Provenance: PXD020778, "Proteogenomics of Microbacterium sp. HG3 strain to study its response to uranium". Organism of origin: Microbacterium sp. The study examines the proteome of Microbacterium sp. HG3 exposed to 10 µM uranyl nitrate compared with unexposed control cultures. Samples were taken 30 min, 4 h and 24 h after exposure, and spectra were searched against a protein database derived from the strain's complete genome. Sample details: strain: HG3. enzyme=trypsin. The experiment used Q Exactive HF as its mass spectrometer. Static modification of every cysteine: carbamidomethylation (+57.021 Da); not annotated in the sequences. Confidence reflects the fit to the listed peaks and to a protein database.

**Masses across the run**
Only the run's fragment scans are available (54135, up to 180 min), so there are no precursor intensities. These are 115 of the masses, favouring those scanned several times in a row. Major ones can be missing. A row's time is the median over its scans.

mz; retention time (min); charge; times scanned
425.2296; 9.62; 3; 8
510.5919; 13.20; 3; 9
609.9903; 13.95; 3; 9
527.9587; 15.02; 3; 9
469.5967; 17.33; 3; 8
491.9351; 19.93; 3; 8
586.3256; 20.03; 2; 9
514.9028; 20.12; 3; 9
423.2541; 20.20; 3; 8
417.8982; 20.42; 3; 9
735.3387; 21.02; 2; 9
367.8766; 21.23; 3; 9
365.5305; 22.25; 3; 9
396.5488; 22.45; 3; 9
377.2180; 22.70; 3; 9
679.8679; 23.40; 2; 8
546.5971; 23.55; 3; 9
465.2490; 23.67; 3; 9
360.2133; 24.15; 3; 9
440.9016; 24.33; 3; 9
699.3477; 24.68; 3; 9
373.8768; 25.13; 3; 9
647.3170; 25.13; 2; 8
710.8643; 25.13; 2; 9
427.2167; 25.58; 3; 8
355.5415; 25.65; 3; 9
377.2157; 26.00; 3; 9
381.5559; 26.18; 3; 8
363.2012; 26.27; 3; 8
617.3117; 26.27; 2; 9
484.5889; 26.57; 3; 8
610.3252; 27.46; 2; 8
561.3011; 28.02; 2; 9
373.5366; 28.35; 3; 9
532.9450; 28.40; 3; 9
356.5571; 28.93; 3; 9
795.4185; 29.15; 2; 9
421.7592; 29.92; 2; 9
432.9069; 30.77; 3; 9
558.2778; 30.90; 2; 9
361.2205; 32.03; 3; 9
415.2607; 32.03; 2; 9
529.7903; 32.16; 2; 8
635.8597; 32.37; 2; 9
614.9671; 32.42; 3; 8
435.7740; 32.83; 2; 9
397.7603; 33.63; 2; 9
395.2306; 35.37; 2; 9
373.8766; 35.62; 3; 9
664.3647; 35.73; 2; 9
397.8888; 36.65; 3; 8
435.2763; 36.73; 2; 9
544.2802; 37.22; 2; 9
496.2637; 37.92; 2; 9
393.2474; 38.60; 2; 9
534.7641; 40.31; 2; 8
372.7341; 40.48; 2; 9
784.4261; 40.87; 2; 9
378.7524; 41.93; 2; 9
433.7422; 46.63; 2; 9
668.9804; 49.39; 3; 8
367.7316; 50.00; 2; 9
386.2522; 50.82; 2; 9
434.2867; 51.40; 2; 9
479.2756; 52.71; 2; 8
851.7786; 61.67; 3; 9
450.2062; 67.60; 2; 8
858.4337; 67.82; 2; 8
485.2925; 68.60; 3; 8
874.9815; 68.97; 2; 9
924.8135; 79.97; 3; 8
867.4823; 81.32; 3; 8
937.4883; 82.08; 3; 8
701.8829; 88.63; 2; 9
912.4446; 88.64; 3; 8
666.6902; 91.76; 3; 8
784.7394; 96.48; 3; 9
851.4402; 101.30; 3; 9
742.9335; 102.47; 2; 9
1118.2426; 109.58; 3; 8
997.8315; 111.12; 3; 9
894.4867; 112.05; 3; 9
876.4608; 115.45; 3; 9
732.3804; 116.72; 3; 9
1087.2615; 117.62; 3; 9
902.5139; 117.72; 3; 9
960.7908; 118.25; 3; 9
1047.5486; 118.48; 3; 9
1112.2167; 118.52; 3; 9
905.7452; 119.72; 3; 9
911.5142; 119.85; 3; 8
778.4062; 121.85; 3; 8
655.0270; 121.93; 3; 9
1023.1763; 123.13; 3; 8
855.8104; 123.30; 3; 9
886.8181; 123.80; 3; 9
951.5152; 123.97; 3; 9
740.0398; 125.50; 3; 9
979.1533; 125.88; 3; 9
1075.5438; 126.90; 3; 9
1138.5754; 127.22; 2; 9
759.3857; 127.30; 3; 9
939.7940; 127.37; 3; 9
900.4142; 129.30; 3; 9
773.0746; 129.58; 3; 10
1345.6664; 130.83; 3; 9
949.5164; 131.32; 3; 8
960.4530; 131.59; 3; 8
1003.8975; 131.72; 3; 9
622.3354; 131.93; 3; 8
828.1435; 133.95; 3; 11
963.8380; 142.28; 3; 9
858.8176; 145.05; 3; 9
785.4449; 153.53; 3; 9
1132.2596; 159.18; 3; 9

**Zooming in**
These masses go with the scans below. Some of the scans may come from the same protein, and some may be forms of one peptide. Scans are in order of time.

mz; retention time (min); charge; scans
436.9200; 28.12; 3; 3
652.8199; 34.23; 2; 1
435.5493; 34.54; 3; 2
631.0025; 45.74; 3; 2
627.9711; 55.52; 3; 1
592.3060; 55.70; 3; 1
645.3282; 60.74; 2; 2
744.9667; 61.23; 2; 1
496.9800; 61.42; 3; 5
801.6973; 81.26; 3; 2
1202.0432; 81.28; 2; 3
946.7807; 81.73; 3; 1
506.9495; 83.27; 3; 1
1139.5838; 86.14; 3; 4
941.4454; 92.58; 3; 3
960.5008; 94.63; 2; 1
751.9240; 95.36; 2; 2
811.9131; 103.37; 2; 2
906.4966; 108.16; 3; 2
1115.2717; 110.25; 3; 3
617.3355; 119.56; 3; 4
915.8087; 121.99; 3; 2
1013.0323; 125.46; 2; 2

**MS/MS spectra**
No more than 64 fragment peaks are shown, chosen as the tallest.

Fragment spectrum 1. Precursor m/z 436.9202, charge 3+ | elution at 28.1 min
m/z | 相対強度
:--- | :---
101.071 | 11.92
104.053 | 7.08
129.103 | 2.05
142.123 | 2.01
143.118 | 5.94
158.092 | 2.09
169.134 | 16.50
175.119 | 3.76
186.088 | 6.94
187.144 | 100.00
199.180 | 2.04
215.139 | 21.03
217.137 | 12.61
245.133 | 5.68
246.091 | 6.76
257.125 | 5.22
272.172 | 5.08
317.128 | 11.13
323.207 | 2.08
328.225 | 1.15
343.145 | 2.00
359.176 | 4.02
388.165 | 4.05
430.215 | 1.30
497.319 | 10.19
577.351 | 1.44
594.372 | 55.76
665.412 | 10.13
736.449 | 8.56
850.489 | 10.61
Interpreted peaks:
y1 +R 175.119
y2 +P 272.172
y4 +PK 497.319
y5 +P 594.372
y6 +A 665.412
y7 +A 736.449
y8 +N 850.489
b2 +TL 215.139
b3 +L 328.225
y1-NH3 158.092
y5-NH3 577.351
a2 187.144
int(NA) 186.088
int(LM-CO) 217.137
int(LM) 245.133
int(MN) 246.091
int(NAA) 257.125
int(MNA) 317.128
int(PPK) 323.207
int(LMN) 359.176
int(MNAA) 388.165
int(LMNA) 430.215
M immonium 104.053
Proposed peptides:
* TLLMNAAPPKPR [confident, 99%]
Protein: DNA topoisomerase (ATP-hydrolyzing) (F6W70_08890, A0AAD3ZZX7, Microbacterium maritypicum)

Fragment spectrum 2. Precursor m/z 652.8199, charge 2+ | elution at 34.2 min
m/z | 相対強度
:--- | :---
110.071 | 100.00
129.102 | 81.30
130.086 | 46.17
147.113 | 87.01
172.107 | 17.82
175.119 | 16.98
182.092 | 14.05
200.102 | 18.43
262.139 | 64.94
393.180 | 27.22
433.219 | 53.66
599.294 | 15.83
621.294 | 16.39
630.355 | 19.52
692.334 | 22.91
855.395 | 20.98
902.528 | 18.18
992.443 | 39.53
Interpreted peaks:
y1 +K 147.113
y2 +D 262.139
y3 +M 393.180
y5 +LD 621.294
y6 +A 692.334
y7 +Y 855.395
y8 +H 992.443
b2 +QA 200.102
y1-H2O 129.102
y1-NH3 130.086
b2-H2O 182.092
b4-NH3 433.219
a2 172.107
H immonium 110.071
Proposed peptides:
* QALHYALDMDK [confident, 99%]
Protein: ABC transporter substrate-binding protein (MLI01_02740, A0A4Y4B3E1, Microbacterium maritypicum)

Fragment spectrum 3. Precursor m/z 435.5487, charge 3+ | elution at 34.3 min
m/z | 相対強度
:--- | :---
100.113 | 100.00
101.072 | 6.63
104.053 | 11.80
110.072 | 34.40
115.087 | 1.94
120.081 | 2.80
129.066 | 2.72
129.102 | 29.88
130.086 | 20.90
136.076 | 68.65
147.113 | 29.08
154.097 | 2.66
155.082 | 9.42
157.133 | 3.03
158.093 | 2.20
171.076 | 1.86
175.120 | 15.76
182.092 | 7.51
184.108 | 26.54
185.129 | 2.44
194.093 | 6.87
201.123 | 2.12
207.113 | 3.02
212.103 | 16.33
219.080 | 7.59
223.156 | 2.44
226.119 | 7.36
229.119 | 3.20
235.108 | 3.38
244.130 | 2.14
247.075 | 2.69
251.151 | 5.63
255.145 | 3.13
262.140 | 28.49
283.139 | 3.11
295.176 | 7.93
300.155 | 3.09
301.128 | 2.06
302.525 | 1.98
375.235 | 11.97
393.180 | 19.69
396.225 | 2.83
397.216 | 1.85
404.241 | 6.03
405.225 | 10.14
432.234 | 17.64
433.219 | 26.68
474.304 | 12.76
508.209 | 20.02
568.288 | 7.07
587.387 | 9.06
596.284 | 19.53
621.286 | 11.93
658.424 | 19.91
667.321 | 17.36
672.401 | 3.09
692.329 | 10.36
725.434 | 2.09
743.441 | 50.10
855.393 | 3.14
The same neutral mass as scan 2, at another charge and at about the same time. The peaks in common include that scan's y1, y2, y3, y5, y6 and y7.
Interpreted peaks:
y1 +K 147.113
y2 +D 262.140
y3 +M 393.180
y4 +D 508.209
y5 +L 621.286
y6 +A 692.329
y7 +Y 855.393
y1-H2O 129.102
y1-NH3 130.086
y2-H2O 244.130
b2-H2O 182.092
b3-H2O 295.176
b4-H2O 432.234
b4-NH3 433.219
b5-NH3 596.284
b6-NH3 667.321
a1 101.072
int(AL-CO) 157.133
int(AL) 185.129
int(LD-CO) 201.123
int(YA-CO) 207.113
int(DM-CO) 219.080
int(LH-CO) 223.156
int(LD) 229.119
int(YA) 235.108
int(DM) 247.075
int(LH) 251.151
int(ALD) 300.155
int(HY) 301.128
M immonium 104.053
H immonium 110.072
Y immonium 136.076
Proposed peptides:
* QALHYALDMDK [confident, 99%]
Protein: ABC transporter substrate-binding protein (MLI01_02740, A0A4Y4B3E1, Microbacterium maritypicum)

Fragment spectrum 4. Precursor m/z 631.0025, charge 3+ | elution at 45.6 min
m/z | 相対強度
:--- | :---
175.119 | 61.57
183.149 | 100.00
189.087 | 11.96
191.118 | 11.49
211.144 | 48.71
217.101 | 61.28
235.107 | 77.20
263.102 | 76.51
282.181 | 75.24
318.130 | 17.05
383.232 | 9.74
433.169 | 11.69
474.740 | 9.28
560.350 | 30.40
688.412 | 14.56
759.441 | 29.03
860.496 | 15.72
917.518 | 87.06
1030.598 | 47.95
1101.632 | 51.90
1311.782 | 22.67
Interpreted peaks:
y1 +R 175.119
y5 560.350
y6 +Q 688.412
y7 +A 759.441
y8 +T 860.496
y9 +G 917.518
y10 +L 1030.598
y11 +A 1101.632
y13 +PI 1311.782
b2 +FD 263.102
a2 235.107
int(PI-CO) 183.149
int(PI) 211.144
int(PIA) 282.181
int(SET) 318.130
Proposed peptides:
* FDSETPIALGTAQGTVKR [confident, 99%]
Protein: DNA topoisomerase (ATP-hydrolyzing) (F6W70_08890, A0AAD3ZZX7, Microbacterium maritypicum)

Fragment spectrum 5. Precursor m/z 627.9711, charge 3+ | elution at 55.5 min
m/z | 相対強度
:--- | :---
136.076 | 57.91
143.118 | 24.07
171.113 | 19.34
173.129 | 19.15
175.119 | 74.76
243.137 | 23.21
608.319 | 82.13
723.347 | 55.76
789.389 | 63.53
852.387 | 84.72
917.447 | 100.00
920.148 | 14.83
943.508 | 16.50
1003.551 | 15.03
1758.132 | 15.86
Interpreted peaks:
y1 +R 175.119
y5 608.319
y6 +D 723.347
y7 +E 852.387
b6 789.389
b8 +AG 917.447
int(GL-CO) 143.118
int(GL) 171.113
Y immonium 136.076
Proposed peptides:
* NRFEIEAGLEDGNYVR [probable, 90%]
Protein: Fe-S oxidoreductase (NMQ05_11055, A0ACD4B1Z2, Microbacterium maritypicum)

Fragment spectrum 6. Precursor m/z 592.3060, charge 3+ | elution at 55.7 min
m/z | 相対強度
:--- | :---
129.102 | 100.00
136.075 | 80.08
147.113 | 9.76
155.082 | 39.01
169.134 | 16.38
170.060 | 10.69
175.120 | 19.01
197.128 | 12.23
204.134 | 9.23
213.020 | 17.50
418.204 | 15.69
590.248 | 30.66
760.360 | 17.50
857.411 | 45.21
Interpreted peaks:
y1 +R 175.120
y4 +AGD 418.204
y6 +GD 590.248
y8 +GL 760.360
y9 +P 857.411
int(PG) 155.082
int(VP-CO) 169.134
int(VP) 197.128
Y immonium 136.075
Proposed peptides:
* LDEKGYIVPGLGDAGDR [probable, 90%]
Protein: Uracil phosphoribosyltransferase (upp, A0ACD4B8R1, Microbacterium maritypicum)

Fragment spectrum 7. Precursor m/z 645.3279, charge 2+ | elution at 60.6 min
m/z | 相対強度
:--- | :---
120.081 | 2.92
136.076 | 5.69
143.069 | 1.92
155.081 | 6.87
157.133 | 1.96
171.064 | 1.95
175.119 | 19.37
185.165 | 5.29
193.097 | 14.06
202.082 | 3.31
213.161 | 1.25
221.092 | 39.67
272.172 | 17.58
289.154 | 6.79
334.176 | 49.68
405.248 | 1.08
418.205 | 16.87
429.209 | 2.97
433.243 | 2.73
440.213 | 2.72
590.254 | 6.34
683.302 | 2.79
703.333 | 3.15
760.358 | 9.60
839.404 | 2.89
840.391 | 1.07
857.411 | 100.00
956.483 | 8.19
Relative to scan 6, this peptide measures about 485.25 Da lighter. Recurring here: scan 6's y1, y4, y6, y8 and y9.
Interpreted peaks:
y1 +R 175.119
y4 +AGD 418.205
y6 +GD 590.254
y7 +L 703.333
y8 +G 760.358
y9 +P 857.411
y9 2+ 429.209
y10 +V 956.483
b2 +GY 221.092
b3 +I 334.176
b4 +V 433.243
y9-H2O 839.404
y9-NH3 840.391
a2 193.097
a4 405.248
int(PG) 155.081
int(IV-CO) 185.165
int(IV) 213.161
int(PGLGD) 440.213
Y immonium 136.076
Proposed peptides:
* GYIVPGLGDAGDR [confident, 99%]
Protein: Uracil phosphoribosyltransferase (upp, A0ACD4B8R1, Microbacterium maritypicum)

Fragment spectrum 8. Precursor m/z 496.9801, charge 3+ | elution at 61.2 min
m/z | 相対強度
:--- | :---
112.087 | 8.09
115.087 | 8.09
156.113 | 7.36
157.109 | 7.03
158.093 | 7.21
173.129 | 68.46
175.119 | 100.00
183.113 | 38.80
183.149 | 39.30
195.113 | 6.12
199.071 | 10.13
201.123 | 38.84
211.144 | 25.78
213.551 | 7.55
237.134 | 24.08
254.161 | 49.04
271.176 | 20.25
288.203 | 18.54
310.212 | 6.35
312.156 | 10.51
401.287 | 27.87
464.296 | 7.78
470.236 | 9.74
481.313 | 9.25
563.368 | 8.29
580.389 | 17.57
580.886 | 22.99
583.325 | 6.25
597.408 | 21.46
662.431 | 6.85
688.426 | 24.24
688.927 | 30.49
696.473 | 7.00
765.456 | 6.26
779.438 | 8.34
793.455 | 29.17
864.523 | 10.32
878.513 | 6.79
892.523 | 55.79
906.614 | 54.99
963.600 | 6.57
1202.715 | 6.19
Interpreted peaks:
y1 +R 175.119
y2 +L 288.203
y3 +I 401.287
y5 +VP 597.408
y6 +V 696.473
y8 +PI 906.614
y10 2+ +PR 580.389
y12 2+ +SE 688.426
b2 +IS 201.123
b5 +EPR 583.325
b7 +PI 793.455
b8 +V 892.523
y1-H2O 157.109
y1-NH3 158.093
y2-NH3 271.176
y4-NH3 481.313
b2-H2O 183.113
b3-H2O 312.156
a2 173.129
a7 765.456
int(PI-CO) 183.149
int(PI) 211.144
int(PR) 254.161
int(PIV) 310.212
int(PRPI) 464.296
int(SEPR) 470.236
int(PRPIV) 563.368
int(PRPIVV) 662.431
R-NH3 immonium 112.087
y10 2+ M+1 580.886
y12 2+ M+1 688.927
Proposed peptides:
* ISEPRPIVVPILR [confident, 99%]
Protein: Uracil phosphoribosyltransferase (upp, A0ACD4B8R1, Microbacterium maritypicum)

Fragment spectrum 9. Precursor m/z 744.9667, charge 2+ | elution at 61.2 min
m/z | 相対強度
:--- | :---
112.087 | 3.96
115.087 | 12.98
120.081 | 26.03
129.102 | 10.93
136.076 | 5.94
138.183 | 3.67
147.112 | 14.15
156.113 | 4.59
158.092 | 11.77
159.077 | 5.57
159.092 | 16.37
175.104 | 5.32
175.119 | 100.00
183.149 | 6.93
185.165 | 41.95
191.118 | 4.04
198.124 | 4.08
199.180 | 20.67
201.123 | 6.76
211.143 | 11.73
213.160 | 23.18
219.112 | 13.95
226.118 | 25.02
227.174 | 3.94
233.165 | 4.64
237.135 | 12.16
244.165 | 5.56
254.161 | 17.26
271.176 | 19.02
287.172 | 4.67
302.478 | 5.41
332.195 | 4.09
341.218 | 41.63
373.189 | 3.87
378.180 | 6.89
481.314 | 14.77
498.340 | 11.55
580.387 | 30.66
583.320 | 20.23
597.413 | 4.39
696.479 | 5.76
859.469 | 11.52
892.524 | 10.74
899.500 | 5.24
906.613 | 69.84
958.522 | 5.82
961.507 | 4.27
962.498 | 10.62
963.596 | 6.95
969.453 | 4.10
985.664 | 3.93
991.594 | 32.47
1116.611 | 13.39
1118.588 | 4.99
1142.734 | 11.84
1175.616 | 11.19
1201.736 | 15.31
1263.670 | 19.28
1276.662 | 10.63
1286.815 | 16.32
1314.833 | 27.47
Same neutral mass as scan 8, in a different charge state and at about the same time. Recurring here: scan 8's b2, b5, b8, y1, y5, y6, y8 and y10 2+.
Interpreted peaks:
y1 +R 175.119
y4 +PIL 498.340
y5 +V 597.413
y6 +V 696.479
y8 +PI 906.613
y10 2+ +PR 580.387
b2 +IS 201.123
b5 +EPR 583.320
b8 +PIV 892.524
b9 +V 991.594
b11 +PI 1201.736
y1-NH3 158.092
y2-NH3 271.176
y4-NH3 481.314
y10-NH3 1142.734
a9 963.596
int(PI-CO) 183.149
int(IV-CO) 185.165
int(IL-CO) 199.180
int(PI) 211.143
int(IV) 213.160
int(IL) 227.174
int(PR) 254.161
R-NH3 immonium 112.087
Proposed peptides:
* ISEPRPIVVPILR [confident, 99%]
Protein: Uracil phosphoribosyltransferase (upp, A0ACD4B8R1, Microbacterium maritypicum)

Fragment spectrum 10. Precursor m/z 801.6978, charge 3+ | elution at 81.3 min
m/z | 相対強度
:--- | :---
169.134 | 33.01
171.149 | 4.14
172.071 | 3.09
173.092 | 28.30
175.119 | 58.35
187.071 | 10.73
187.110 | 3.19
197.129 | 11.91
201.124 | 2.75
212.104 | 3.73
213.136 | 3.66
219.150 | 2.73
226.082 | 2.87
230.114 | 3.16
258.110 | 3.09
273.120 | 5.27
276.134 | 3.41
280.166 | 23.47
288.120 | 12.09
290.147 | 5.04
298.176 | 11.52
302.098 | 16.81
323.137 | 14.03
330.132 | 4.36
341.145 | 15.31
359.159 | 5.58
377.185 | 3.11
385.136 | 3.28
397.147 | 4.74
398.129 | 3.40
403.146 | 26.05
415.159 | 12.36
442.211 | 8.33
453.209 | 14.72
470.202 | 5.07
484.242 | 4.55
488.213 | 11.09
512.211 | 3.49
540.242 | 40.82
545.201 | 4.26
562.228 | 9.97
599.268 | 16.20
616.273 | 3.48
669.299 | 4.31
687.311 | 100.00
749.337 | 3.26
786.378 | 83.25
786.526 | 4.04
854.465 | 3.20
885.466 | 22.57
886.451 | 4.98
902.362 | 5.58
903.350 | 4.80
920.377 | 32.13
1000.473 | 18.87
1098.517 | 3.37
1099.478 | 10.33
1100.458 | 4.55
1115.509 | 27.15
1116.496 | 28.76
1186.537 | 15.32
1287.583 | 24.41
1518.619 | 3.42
Interpreted peaks:
y1 +R 175.119
y2 +D 290.147
y3 +Y 453.209
y4 +S 540.242
y5 +F 687.311
y6 +V 786.378
y8 +DV 1000.473
y9 +D 1115.509
y10 +A 1186.537
y11 +T 1287.583
b2 +EG 187.071
b3 +A 258.110
b4 +T 359.159
b9 920.377
b11 +PV 1116.496
y2-NH3 273.120
y5-H2O 669.299
b4-H2O 341.145
b5-H2O 488.213
b6-H2O 616.273
b9-H2O 902.362
b9-NH3 903.350
b11-NH3 1099.478
a3 230.114
int(PV-CO) 169.134
int(NG) 172.071
int(AT) 173.092
int(PV) 197.129
int(VT) 201.124
int(FQ) 276.134
int(PVT-H2O) 280.166
int(TAD) 288.120
int(PVT) 298.176
int(ADD) 302.098
int(DDV) 330.132
int(TFQ) 377.185
int(TADD) 403.146
int(QNGD) 415.159
int(PVTAD) 484.242
int(PVTADD) 599.268
Proposed peptides:
* EGATFQNGDPVTADDVVFSYDR [confident, 99%]
Protein: ABC transporter substrate-binding protein (MLI01_02740, A0A4Y4B3E1, Microbacterium maritypicum)

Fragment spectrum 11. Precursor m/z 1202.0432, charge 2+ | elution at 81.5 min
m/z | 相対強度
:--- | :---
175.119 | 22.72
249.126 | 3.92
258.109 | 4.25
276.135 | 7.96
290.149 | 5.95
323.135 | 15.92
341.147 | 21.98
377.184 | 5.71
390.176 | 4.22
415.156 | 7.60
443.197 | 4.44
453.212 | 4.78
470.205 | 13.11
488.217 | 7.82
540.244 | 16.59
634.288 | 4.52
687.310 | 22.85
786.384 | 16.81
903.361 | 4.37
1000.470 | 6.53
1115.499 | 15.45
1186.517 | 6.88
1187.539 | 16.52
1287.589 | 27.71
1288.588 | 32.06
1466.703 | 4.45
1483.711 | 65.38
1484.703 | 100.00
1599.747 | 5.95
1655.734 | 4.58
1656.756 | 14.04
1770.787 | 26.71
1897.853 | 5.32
The same neutral mass as scan 10, at another charge and at about the same time. The peaks in common include scan 10's y3, y4, y5, y6, y8, y9, y10 and y11.
Interpreted peaks:
y1 +R 175.119
y2 +D 290.149
y3 +Y 453.212
y4 +S 540.244
y5 +F 687.310
y6 +V 786.384
y8 +DV 1000.470
y9 +D 1115.499
y10 +A 1186.517
y11 +T 1287.589
y13 +PV 1483.711
y15 +GD 1655.734
y17 +QN 1897.853
b3 +EGA 258.109
b6 +TFQ 634.288
b13 1288.588
y13-NH3 1466.703
b4-H2O 341.147
b5-H2O 488.217
b9-NH3 903.361
int(TF) 249.126
int(FQ) 276.135
int(TFQ) 377.184
int(FQN) 390.176
int(QNGD) 415.156
y13 M+1 1484.703
Proposed peptides:
* EGATFQNGDPVTADDVVFSYDR [confident, 99%]
Protein: ABC transporter substrate-binding protein (MLI01_02740, A0A4Y4B3E1, Microbacterium maritypicum)

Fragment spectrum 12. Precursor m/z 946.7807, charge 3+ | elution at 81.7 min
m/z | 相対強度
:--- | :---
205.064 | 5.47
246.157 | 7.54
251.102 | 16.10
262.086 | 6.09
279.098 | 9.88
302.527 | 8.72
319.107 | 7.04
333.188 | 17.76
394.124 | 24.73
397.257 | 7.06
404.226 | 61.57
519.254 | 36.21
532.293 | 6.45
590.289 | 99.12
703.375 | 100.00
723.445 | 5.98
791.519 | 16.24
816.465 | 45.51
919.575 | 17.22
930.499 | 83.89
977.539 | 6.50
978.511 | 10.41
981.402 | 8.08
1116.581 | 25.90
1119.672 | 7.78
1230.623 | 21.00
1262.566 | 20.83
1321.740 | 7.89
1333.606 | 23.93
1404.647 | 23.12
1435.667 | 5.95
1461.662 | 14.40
Interpreted peaks:
y2 +AR 246.157
y3 +S 333.188
y4 +A 404.226
y5 +D 519.254
y6 +A 590.289
y7 +L 703.375
y8 +L 816.465
y9 +N 930.499
y10 +W 1116.581
y11 +N 1230.623
b2 +YD 279.098
b3 +D 394.124
b8 981.402
b11 +PAL 1262.566
b12 +A 1333.606
b13 +A 1404.647
b14 +G 1461.662
a2 251.102
int(GM[Oxidation]) 205.064
int(M[Oxidation]N) 262.086
int(GM[Oxidation]N) 319.107
Proposed peptides:
* YDDYNGPRPALAAGM[Oxidation]NWNLLADASAR [confident, 99%]
Protein: ABC transporter substrate-binding protein (MLI01_02740, A0A4Y4B3E1, Microbacterium maritypicum)

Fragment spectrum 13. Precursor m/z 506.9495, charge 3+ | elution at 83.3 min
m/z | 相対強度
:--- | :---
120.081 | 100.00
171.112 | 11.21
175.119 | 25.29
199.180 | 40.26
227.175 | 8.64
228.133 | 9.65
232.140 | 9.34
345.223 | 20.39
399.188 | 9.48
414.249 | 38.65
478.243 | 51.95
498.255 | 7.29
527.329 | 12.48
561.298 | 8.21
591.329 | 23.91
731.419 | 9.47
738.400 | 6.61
Interpreted peaks:
y1 +R 175.119
y4 +GM[Oxidation]V 478.243
y5 +L 591.329
y6 +F 738.400
b2 +LL 227.175
y4-CH4SO 414.249
y5-CH4SO 527.329
y7-CH4SO 731.419
a2 199.180
int(LG) 171.112
int(PTAE) 399.188
int(PTAEV) 498.255
F immonium 120.081
Proposed peptides:
* LLPTAEVGFLGM[Oxidation]VR [probable, 90%]
Protein: Uracil phosphoribosyltransferase (upp, A0ACD4B8R1, Microbacterium maritypicum)

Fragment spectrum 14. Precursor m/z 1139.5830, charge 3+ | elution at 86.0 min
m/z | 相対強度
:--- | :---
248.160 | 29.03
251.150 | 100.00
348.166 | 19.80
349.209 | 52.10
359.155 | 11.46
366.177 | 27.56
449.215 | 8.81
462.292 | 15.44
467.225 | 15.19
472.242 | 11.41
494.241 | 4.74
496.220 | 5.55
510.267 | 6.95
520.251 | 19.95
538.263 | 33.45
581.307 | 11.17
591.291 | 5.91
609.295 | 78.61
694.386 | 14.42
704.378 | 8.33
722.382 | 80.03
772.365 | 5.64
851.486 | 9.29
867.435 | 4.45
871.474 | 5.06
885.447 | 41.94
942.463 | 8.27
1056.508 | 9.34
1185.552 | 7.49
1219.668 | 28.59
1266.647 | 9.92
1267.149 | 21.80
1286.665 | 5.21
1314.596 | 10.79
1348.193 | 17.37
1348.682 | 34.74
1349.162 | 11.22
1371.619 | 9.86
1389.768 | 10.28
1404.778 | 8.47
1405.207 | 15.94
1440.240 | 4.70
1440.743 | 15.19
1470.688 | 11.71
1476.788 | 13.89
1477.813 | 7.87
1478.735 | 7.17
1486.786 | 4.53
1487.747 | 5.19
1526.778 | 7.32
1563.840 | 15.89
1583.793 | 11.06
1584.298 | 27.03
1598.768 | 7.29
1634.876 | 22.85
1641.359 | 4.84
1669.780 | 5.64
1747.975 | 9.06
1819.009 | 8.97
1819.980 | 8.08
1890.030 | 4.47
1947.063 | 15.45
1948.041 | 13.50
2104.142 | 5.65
Interpreted peaks:
y2 +TK 248.160
y3 +T 349.209
y4 +I 462.292
y7 +ELF 851.486
y10 +PRD 1219.668
y12 +GI 1389.768
y14 +SS 1563.840
y15 +A 1634.876
y16 +I 1747.975
y17 +A 1819.009
y18 +A 1890.030
y19 +G 1947.063
y25 2+ 1266.647
y26 2+ +Y 1348.193
y28 2+ +AI 1440.240
y31 2+ +DTA 1583.793
b2 +HI 251.150
b3 +D 366.177
b4 +T 467.225
b5 +A 538.263
b6 +A 609.295
b7 +I 722.382
b8 +Y 885.447
b9 +G 942.463
b10 +N 1056.508
b11 +E 1185.552
b12 +E 1314.596
b13 +G 1371.619
b14 +V 1470.688
b17 +GAA 1669.780
b3-H2O 348.166
b4-H2O 449.215
b5-H2O 520.251
b6-H2O 591.291
b7-H2O 704.378
b8-H2O 867.435
a5 510.267
a6 581.307
a7 694.386
int(DTAA) 359.155
y25 2+ M+1 1267.149
y28 2+ M+1 1440.743
y31 2+ M+1 1584.298
Proposed peptides:
* HIDTAAIYGNEEGVGAAIASSGIPRDELFITTK [confident, 99%]

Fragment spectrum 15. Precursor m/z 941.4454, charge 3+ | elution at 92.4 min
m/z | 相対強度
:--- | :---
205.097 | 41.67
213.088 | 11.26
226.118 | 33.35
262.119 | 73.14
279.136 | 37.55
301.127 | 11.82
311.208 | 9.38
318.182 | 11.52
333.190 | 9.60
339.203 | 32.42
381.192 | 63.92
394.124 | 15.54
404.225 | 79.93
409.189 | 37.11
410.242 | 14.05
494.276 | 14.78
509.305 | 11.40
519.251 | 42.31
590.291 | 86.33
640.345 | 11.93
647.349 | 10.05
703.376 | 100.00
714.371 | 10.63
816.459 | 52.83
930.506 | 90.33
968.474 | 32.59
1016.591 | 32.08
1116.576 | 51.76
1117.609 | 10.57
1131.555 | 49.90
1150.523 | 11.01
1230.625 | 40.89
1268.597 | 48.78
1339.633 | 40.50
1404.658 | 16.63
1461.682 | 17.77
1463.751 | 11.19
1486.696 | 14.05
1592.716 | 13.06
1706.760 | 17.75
Against scan 12, this peptide measures about 16.01 Da lighter. The peaks in common include that scan's y4, y5, y6, y7, y8, y9, y10 and y11.
Interpreted peaks:
y3 +SAR 333.190
y4 +A 404.225
y5 +D 519.251
y6 +A 590.291
y7 +L 703.376
y8 +L 816.459
y9 +N 930.506
y10 +W 1116.576
y11 +N 1230.625
b3 +YDD 394.124
b13 1404.658
b14 +G 1461.682
b15 +M 1592.716
b16 +N 1706.760
Proposed peptides:
* YDDYNGPRPALAAGMNWNLLADASAR [probable, 90%]
Protein: ABC transporter substrate-binding protein (MLI01_02740, A0A4Y4B3E1, Microbacterium maritypicum)

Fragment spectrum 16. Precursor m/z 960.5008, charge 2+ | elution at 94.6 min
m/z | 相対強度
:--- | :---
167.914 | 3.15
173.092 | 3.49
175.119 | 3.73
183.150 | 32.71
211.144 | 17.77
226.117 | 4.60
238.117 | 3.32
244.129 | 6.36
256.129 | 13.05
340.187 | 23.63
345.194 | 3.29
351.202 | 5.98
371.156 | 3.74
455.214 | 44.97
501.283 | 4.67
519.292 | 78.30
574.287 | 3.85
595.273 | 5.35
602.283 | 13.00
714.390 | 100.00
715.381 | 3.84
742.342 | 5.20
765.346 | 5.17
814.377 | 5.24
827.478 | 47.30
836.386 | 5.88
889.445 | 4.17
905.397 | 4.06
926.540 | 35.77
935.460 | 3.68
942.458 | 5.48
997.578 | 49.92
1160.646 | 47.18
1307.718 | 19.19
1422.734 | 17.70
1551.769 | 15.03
Interpreted peaks:
y1 +R 175.119
y8 714.390
y9 +I 827.478
y10 +V 926.540
y11 +A 997.578
y12 +Y 1160.646
y13 +F 1307.718
y14 +D 1422.734
y15 +E 1551.769
b3 +SAP 256.129
b3-H2O 238.117
b4-H2O 351.202
b6-H2O 595.273
b7-H2O 742.342
b8-H2O 905.397
int(PI-CO) 183.150
int(PI) 211.144
int(PAG) 226.117
int(PIE) 340.187
int(PIED) 455.214
int(PIEDF) 602.283
int(PIEDFY) 765.346
Proposed peptides:
* SAPIEDFYAVIPAGGIGSR [confident, 99%]

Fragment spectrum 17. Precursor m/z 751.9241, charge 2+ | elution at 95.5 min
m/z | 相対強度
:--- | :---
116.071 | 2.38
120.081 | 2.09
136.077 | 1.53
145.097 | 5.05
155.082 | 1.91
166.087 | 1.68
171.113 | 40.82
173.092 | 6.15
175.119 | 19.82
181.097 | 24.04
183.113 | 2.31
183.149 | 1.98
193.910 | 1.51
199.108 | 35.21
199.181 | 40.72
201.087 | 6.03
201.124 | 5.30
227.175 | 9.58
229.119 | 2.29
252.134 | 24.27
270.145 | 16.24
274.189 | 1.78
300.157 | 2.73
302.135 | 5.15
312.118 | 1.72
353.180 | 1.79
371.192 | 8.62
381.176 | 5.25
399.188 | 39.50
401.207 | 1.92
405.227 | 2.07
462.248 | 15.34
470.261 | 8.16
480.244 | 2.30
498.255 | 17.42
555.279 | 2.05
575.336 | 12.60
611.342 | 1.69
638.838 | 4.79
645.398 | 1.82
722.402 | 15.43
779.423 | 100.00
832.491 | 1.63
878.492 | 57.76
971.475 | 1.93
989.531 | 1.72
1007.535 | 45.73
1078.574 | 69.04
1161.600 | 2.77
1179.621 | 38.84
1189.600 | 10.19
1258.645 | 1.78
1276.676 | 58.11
Against scan 13, this peptide measures about 15.99 Da lighter. The peaks in common include that scan's b2 and y1. Moved by the same mass: that scan's y4 to 462.248, y5 to 575.336, y6 to 722.402.
Interpreted peaks:
y1 +R 175.119
y2 +V 274.189
y3 +M 405.227
y4 +G 462.248
y5 +L 575.336
y6 +F 722.402
y7 +G 779.423
y8 +V 878.492
y9 +E 1007.535
y10 +A 1078.574
y11 +T 1179.621
y12 +P 1276.676
y12 2+ 638.838
b2 +LL 227.175
y9-H2O 989.531
y11-H2O 1161.600
a2 199.181
int(TA-CO) 145.097
int(TA-H2O) 155.082
int(LG) 171.113
int(TA) 173.092
int(PT-H2O) 181.097
int(PT) 199.108
int(AE) 201.087
int(EV-CO) 201.124
int(EV) 229.119
int(PTA-H2O) 252.134
int(PTA) 270.145
int(AEV) 300.157
int(TAE) 302.135
int(PTAE) 399.188
int(TAEV) 401.207
int(PTAEV) 498.255
int(PTAEVG) 555.279
F immonium 120.081
Proposed peptides:
* LLPTAEVGFLGMVR [confident, 99%]
Protein: Uracil phosphoribosyltransferase (upp, A0ACD4B8R1, Microbacterium maritypicum)

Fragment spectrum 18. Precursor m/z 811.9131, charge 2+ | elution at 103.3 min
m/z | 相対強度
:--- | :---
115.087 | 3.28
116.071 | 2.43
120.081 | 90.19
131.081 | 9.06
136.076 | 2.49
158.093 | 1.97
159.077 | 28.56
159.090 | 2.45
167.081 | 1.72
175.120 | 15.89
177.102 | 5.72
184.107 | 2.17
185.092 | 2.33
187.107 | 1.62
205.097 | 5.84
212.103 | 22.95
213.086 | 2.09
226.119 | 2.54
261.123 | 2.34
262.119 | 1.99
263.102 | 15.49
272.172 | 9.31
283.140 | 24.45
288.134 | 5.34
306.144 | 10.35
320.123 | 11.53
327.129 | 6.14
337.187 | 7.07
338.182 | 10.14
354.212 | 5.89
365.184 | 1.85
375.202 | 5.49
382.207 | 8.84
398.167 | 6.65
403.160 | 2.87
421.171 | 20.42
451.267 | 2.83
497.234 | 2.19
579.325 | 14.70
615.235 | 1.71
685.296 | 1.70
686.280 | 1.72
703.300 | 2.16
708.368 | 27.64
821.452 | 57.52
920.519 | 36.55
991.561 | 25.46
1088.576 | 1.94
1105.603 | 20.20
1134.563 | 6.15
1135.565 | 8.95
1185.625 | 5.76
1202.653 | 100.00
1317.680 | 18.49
Interpreted peaks:
y1 +R 175.120
y2 +Y 338.182
y3 +L 451.267
y4 +Q 579.325
y5 +E 708.368
y6 +L 821.452
y7 +V 920.519
y8 +A 991.561
y9 +N 1105.603
y10 +P 1202.653
y11 +D 1317.680
b2 +TG 159.077
b3 +F 306.144
b4 +D 421.171
b7 +PNA 703.300
y1-NH3 158.093
y9-NH3 1088.576
y10-NH3 1185.625
b3-H2O 288.134
b4-H2O 403.160
b6-NH3 615.235
b7-H2O 685.296
b7-NH3 686.280
a2 131.081
int(GF-CO) 177.102
int(PN-CO) 184.107
int(DP-CO) 185.092
int(GF) 205.097
int(PN) 212.103
int(DP) 213.086
int(FD) 263.102
int(PNA) 283.140
int(GFD) 320.123
int(DPN) 327.129
int(PNAV) 382.207
int(DPNA) 398.167
F immonium 120.081
Y immonium 136.076
Proposed peptides:
* TGFDPNAVLEQLYR [confident, 99%]
Protein: DNA topoisomerase (ATP-hydrolyzing) (F6W70_08890, A0AAD3ZZX7, Microbacterium maritypicum)

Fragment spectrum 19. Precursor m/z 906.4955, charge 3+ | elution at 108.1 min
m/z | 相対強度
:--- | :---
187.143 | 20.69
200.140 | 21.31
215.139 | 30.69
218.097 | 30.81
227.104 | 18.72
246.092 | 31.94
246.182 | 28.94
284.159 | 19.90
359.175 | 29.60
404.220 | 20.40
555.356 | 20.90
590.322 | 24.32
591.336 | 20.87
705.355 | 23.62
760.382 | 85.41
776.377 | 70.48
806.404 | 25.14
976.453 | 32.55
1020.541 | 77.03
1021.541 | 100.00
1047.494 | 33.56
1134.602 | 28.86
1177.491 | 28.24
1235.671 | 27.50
Interpreted peaks:
y2 +VK 246.182
y5 +TGW 590.322
y6 +D 705.355
y7 +T 806.404
y9 +LT 1020.541
b2 +AK 200.140
b5 +ELL 555.356
b23-H2O 2+ 1134.602
Proposed peptides:
* AKELLADAGVSDLSITLLTTDTGWVK [probable, 90%]
Protein: ABC transporter substrate-binding protein (MLI01_02740, A0A4Y4B3E1, Microbacterium maritypicum)

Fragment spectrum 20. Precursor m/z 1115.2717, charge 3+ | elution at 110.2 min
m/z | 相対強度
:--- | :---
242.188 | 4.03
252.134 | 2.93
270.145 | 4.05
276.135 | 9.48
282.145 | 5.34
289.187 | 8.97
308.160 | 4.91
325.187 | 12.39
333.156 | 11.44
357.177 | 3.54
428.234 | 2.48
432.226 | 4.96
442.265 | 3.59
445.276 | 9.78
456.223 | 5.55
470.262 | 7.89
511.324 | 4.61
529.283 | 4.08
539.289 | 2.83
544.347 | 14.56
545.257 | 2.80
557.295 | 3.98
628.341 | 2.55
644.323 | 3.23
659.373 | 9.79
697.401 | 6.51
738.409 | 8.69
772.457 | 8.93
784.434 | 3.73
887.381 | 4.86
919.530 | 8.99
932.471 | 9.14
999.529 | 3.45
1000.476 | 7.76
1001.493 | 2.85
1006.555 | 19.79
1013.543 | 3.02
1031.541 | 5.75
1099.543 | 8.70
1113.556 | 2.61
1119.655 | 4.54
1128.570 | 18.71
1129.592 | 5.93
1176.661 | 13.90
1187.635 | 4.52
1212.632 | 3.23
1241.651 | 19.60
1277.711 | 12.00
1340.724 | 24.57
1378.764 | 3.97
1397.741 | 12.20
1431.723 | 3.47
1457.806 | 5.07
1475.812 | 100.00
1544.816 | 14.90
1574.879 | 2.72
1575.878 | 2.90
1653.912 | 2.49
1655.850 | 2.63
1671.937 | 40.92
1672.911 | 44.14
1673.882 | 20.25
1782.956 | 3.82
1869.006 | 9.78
Interpreted peaks:
y3 +AAK 289.187
y5 +GV 445.276
y6 +V 544.347
y7 +D 659.373
y8 +L 772.457
y9 +F 919.530
y10 +S 1006.555
y12 +GL 1176.661
y13 +T 1277.711
y14 +T 1378.764
y15 +P 1475.812
y15 2+ 738.409
y16 +V 1574.879
y17 +P 1671.937
b2 +KL 242.188
b5 +PTA 511.324
b6 +W 697.401
b7 +S 784.434
b9 +SQ 999.529
b10 +E 1128.570
b11 +L 1241.651
b12 +V 1340.724
b13 +G 1397.741
b14 +F 1544.816
b17 +QPV 1869.006
y15-H2O 1457.806
y17-H2O 1653.912
y18-NH3 1782.956
b15-NH3 1655.850
int(PTA-H2O) 252.134
int(PTA) 270.145
int(FQ) 276.135
int(QPV) 325.187
int(GFQ) 333.156
int(PTTG) 357.177
int(VGFQ) 432.226
int(PTAW) 456.223
int(QELV) 470.262
int(PTTGLS) 557.295
y16 M+1 1575.878
Proposed peptides:
* KLPTAWSSQELVGFQPVPTTGLSFLDVGVAAK [confident, 99%]
Protein: ABC transporter substrate-binding protein (MLI01_02740, A0A4Y4B3E1, Microbacterium maritypicum)

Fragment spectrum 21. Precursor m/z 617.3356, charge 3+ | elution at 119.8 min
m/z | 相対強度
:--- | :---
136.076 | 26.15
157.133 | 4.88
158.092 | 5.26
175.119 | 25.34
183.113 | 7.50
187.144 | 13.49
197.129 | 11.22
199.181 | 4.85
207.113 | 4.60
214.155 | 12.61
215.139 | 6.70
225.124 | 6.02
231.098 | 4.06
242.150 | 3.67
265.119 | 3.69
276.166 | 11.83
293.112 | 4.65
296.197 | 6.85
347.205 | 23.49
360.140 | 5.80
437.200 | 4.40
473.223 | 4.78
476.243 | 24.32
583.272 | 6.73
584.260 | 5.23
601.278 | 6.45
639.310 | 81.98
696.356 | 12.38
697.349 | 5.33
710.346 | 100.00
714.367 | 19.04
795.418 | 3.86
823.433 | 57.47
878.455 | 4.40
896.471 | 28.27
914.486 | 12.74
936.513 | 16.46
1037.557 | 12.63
Interpreted peaks:
y1 +R 175.119
y2 +T 276.166
y3 +A 347.205
y4 +E 476.243
y5 +Y 639.310
y6 +A 710.346
y7 +L 823.433
y8 +L 936.513
y9 +T 1037.557
b2 +QL 242.150
b5 +TEE 601.278
b6 +L 714.367
b8 +VT 914.486
y1-NH3 158.092
b2-NH3 225.124
b5-H2O 583.272
b5-NH3 584.260
b6-H2O 696.356
b6-NH3 697.349
b7-H2O 795.418
b8-H2O 896.471
a2 214.155
int(LT-CO) 187.144
int(LT-H2O) 197.129
int(LT) 215.139
int(TE) 231.098
int(YE-CO) 265.119
int(YE) 293.112
int(TEE) 360.140
int(LTEE) 473.223
Y immonium 136.076
Proposed peptides:
* QLTEELVTLLAYEATR [confident, 99%]
Protein: Uracil phosphoribosyltransferase (upp, A0ACD4B8R1, Microbacterium maritypicum)

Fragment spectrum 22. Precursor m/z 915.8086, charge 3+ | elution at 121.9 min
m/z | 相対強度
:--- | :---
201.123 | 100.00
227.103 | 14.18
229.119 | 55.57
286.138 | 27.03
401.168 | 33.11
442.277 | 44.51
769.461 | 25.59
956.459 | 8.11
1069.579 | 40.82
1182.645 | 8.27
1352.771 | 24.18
Interpreted peaks:
y4 442.277
y8 769.461
y11 +GQD 1069.579
y12 +I 1182.645
y14 +GL 1352.771
b2 +DL 229.119
b3 +G 286.138
b4 +D 401.168
a2 201.123
int(PE) 227.103
Proposed peptides:
* DLGDFPELEYTLGLIGQDGAAKPIGR [probable, 90%]

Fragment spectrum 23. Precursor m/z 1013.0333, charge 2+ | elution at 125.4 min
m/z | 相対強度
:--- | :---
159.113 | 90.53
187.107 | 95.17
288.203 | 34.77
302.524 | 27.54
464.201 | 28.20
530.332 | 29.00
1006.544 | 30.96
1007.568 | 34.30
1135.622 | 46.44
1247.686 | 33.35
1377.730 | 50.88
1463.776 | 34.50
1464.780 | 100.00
Interpreted peaks:
y2 +LR 288.203
y4 +LE 530.332
y8 1006.544
y10 +LQ 1247.686
y12 +SE 1463.776
b2 +SV 187.107
a2 159.113
Proposed peptides:
* SVFDLSELQAEYILELR [probable, 90%]
Protein: DNA topoisomerase (ATP-hydrolyzing) (F6W70_08890, A0AAD3ZZX7, Microbacterium maritypicum)

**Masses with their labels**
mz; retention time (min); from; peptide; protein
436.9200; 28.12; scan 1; TLLMNAAPPKPR; DNA topoisomerase (ATP-hydrolyzing) (A0AAD3ZZX7)
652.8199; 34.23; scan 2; QALHYALDMDK; ABC transporter substrate-binding protein (A0A4Y4B3E1)
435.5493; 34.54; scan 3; QALHYALDMDK; ABC transporter substrate-binding protein (A0A4Y4B3E1)
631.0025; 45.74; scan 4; FDSETPIALGTAQGTVKR; DNA topoisomerase (ATP-hydrolyzing) (A0AAD3ZZX7)
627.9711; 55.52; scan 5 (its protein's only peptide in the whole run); NRFEIEAGLEDGNYVR; Fe-S oxidoreductase (A0ACD4B1Z2) (rests on one peptide)
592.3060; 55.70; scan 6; LDEKGYIVPGLGDAGDR; upp
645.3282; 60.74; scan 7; GYIVPGLGDAGDR; upp
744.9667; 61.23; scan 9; ISEPRPIVVPILR; upp
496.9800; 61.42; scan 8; ISEPRPIVVPILR; upp
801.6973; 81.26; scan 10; EGATFQNGDPVTADDVVFSYDR; ABC transporter substrate-binding protein (A0A4Y4B3E1)
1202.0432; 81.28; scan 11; EGATFQNGDPVTADDVVFSYDR; ABC transporter substrate-binding protein (A0A4Y4B3E1)
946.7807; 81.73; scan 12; YDDYNGPRPALAAGM[Oxidation]NWNLLADASAR; ABC transporter substrate-binding protein (A0A4Y4B3E1)
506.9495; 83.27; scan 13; LLPTAEVGFLGM[Oxidation]VR; upp
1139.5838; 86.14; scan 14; HIDTAAIYGNEEGVGAAIASSGIPRDELFITTK; -
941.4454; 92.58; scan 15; YDDYNGPRPALAAGMNWNLLADASAR; ABC transporter substrate-binding protein (A0A4Y4B3E1)
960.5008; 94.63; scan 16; SAPIEDFYAVIPAGGIGSR; -
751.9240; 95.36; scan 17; LLPTAEVGFLGMVR; upp
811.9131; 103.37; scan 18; TGFDPNAVLEQLYR; DNA topoisomerase (ATP-hydrolyzing) (A0AAD3ZZX7)
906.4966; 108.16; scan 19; AKELLADAGVSDLSITLLTTDTGWVK; ABC transporter substrate-binding protein (A0A4Y4B3E1)
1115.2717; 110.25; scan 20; KLPTAWSSQELVGFQPVPTTGLSFLDVGVAAK; ABC transporter substrate-binding protein (A0A4Y4B3E1)
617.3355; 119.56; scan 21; QLTEELVTLLAYEATR; upp
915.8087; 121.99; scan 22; DLGDFPELEYTLGLIGQDGAAKPIGR; -
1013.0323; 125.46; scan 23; SVFDLSELQAEYILELR; DNA topoisomerase (ATP-hydrolyzing) (A0AAD3ZZX7)

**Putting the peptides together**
- Scans 1, 4, 18 and 23: 4 peptides of DNA topoisomerase (ATP-hydrolyzing) (F6W70_08890, A0AAD3ZZX7, Microbacterium maritypicum). These scans cover residues 314-327, 417-433, 490-501 and 613-630 of its 813 residues.
- Scans 2, 3, 10, 11, 12, 15, 19 and 20: 5 peptides of ABC transporter substrate-binding protein (MLI01_02740, A0A4Y4B3E1, Microbacterium maritypicum). These scans cover residues 119-140, 227-252, 308-318, 356-381 and 501-532 of its 532 residues.
- Scans 6, 7, 8, 9, 13, 17 and 21: 5 peptides of Uracil phosphoribosyltransferase (upp, A0ACD4B8R1, Microbacterium maritypicum). These scans cover residues 30-45, 66-78, 90-103 and 189-205 of its 210 residues.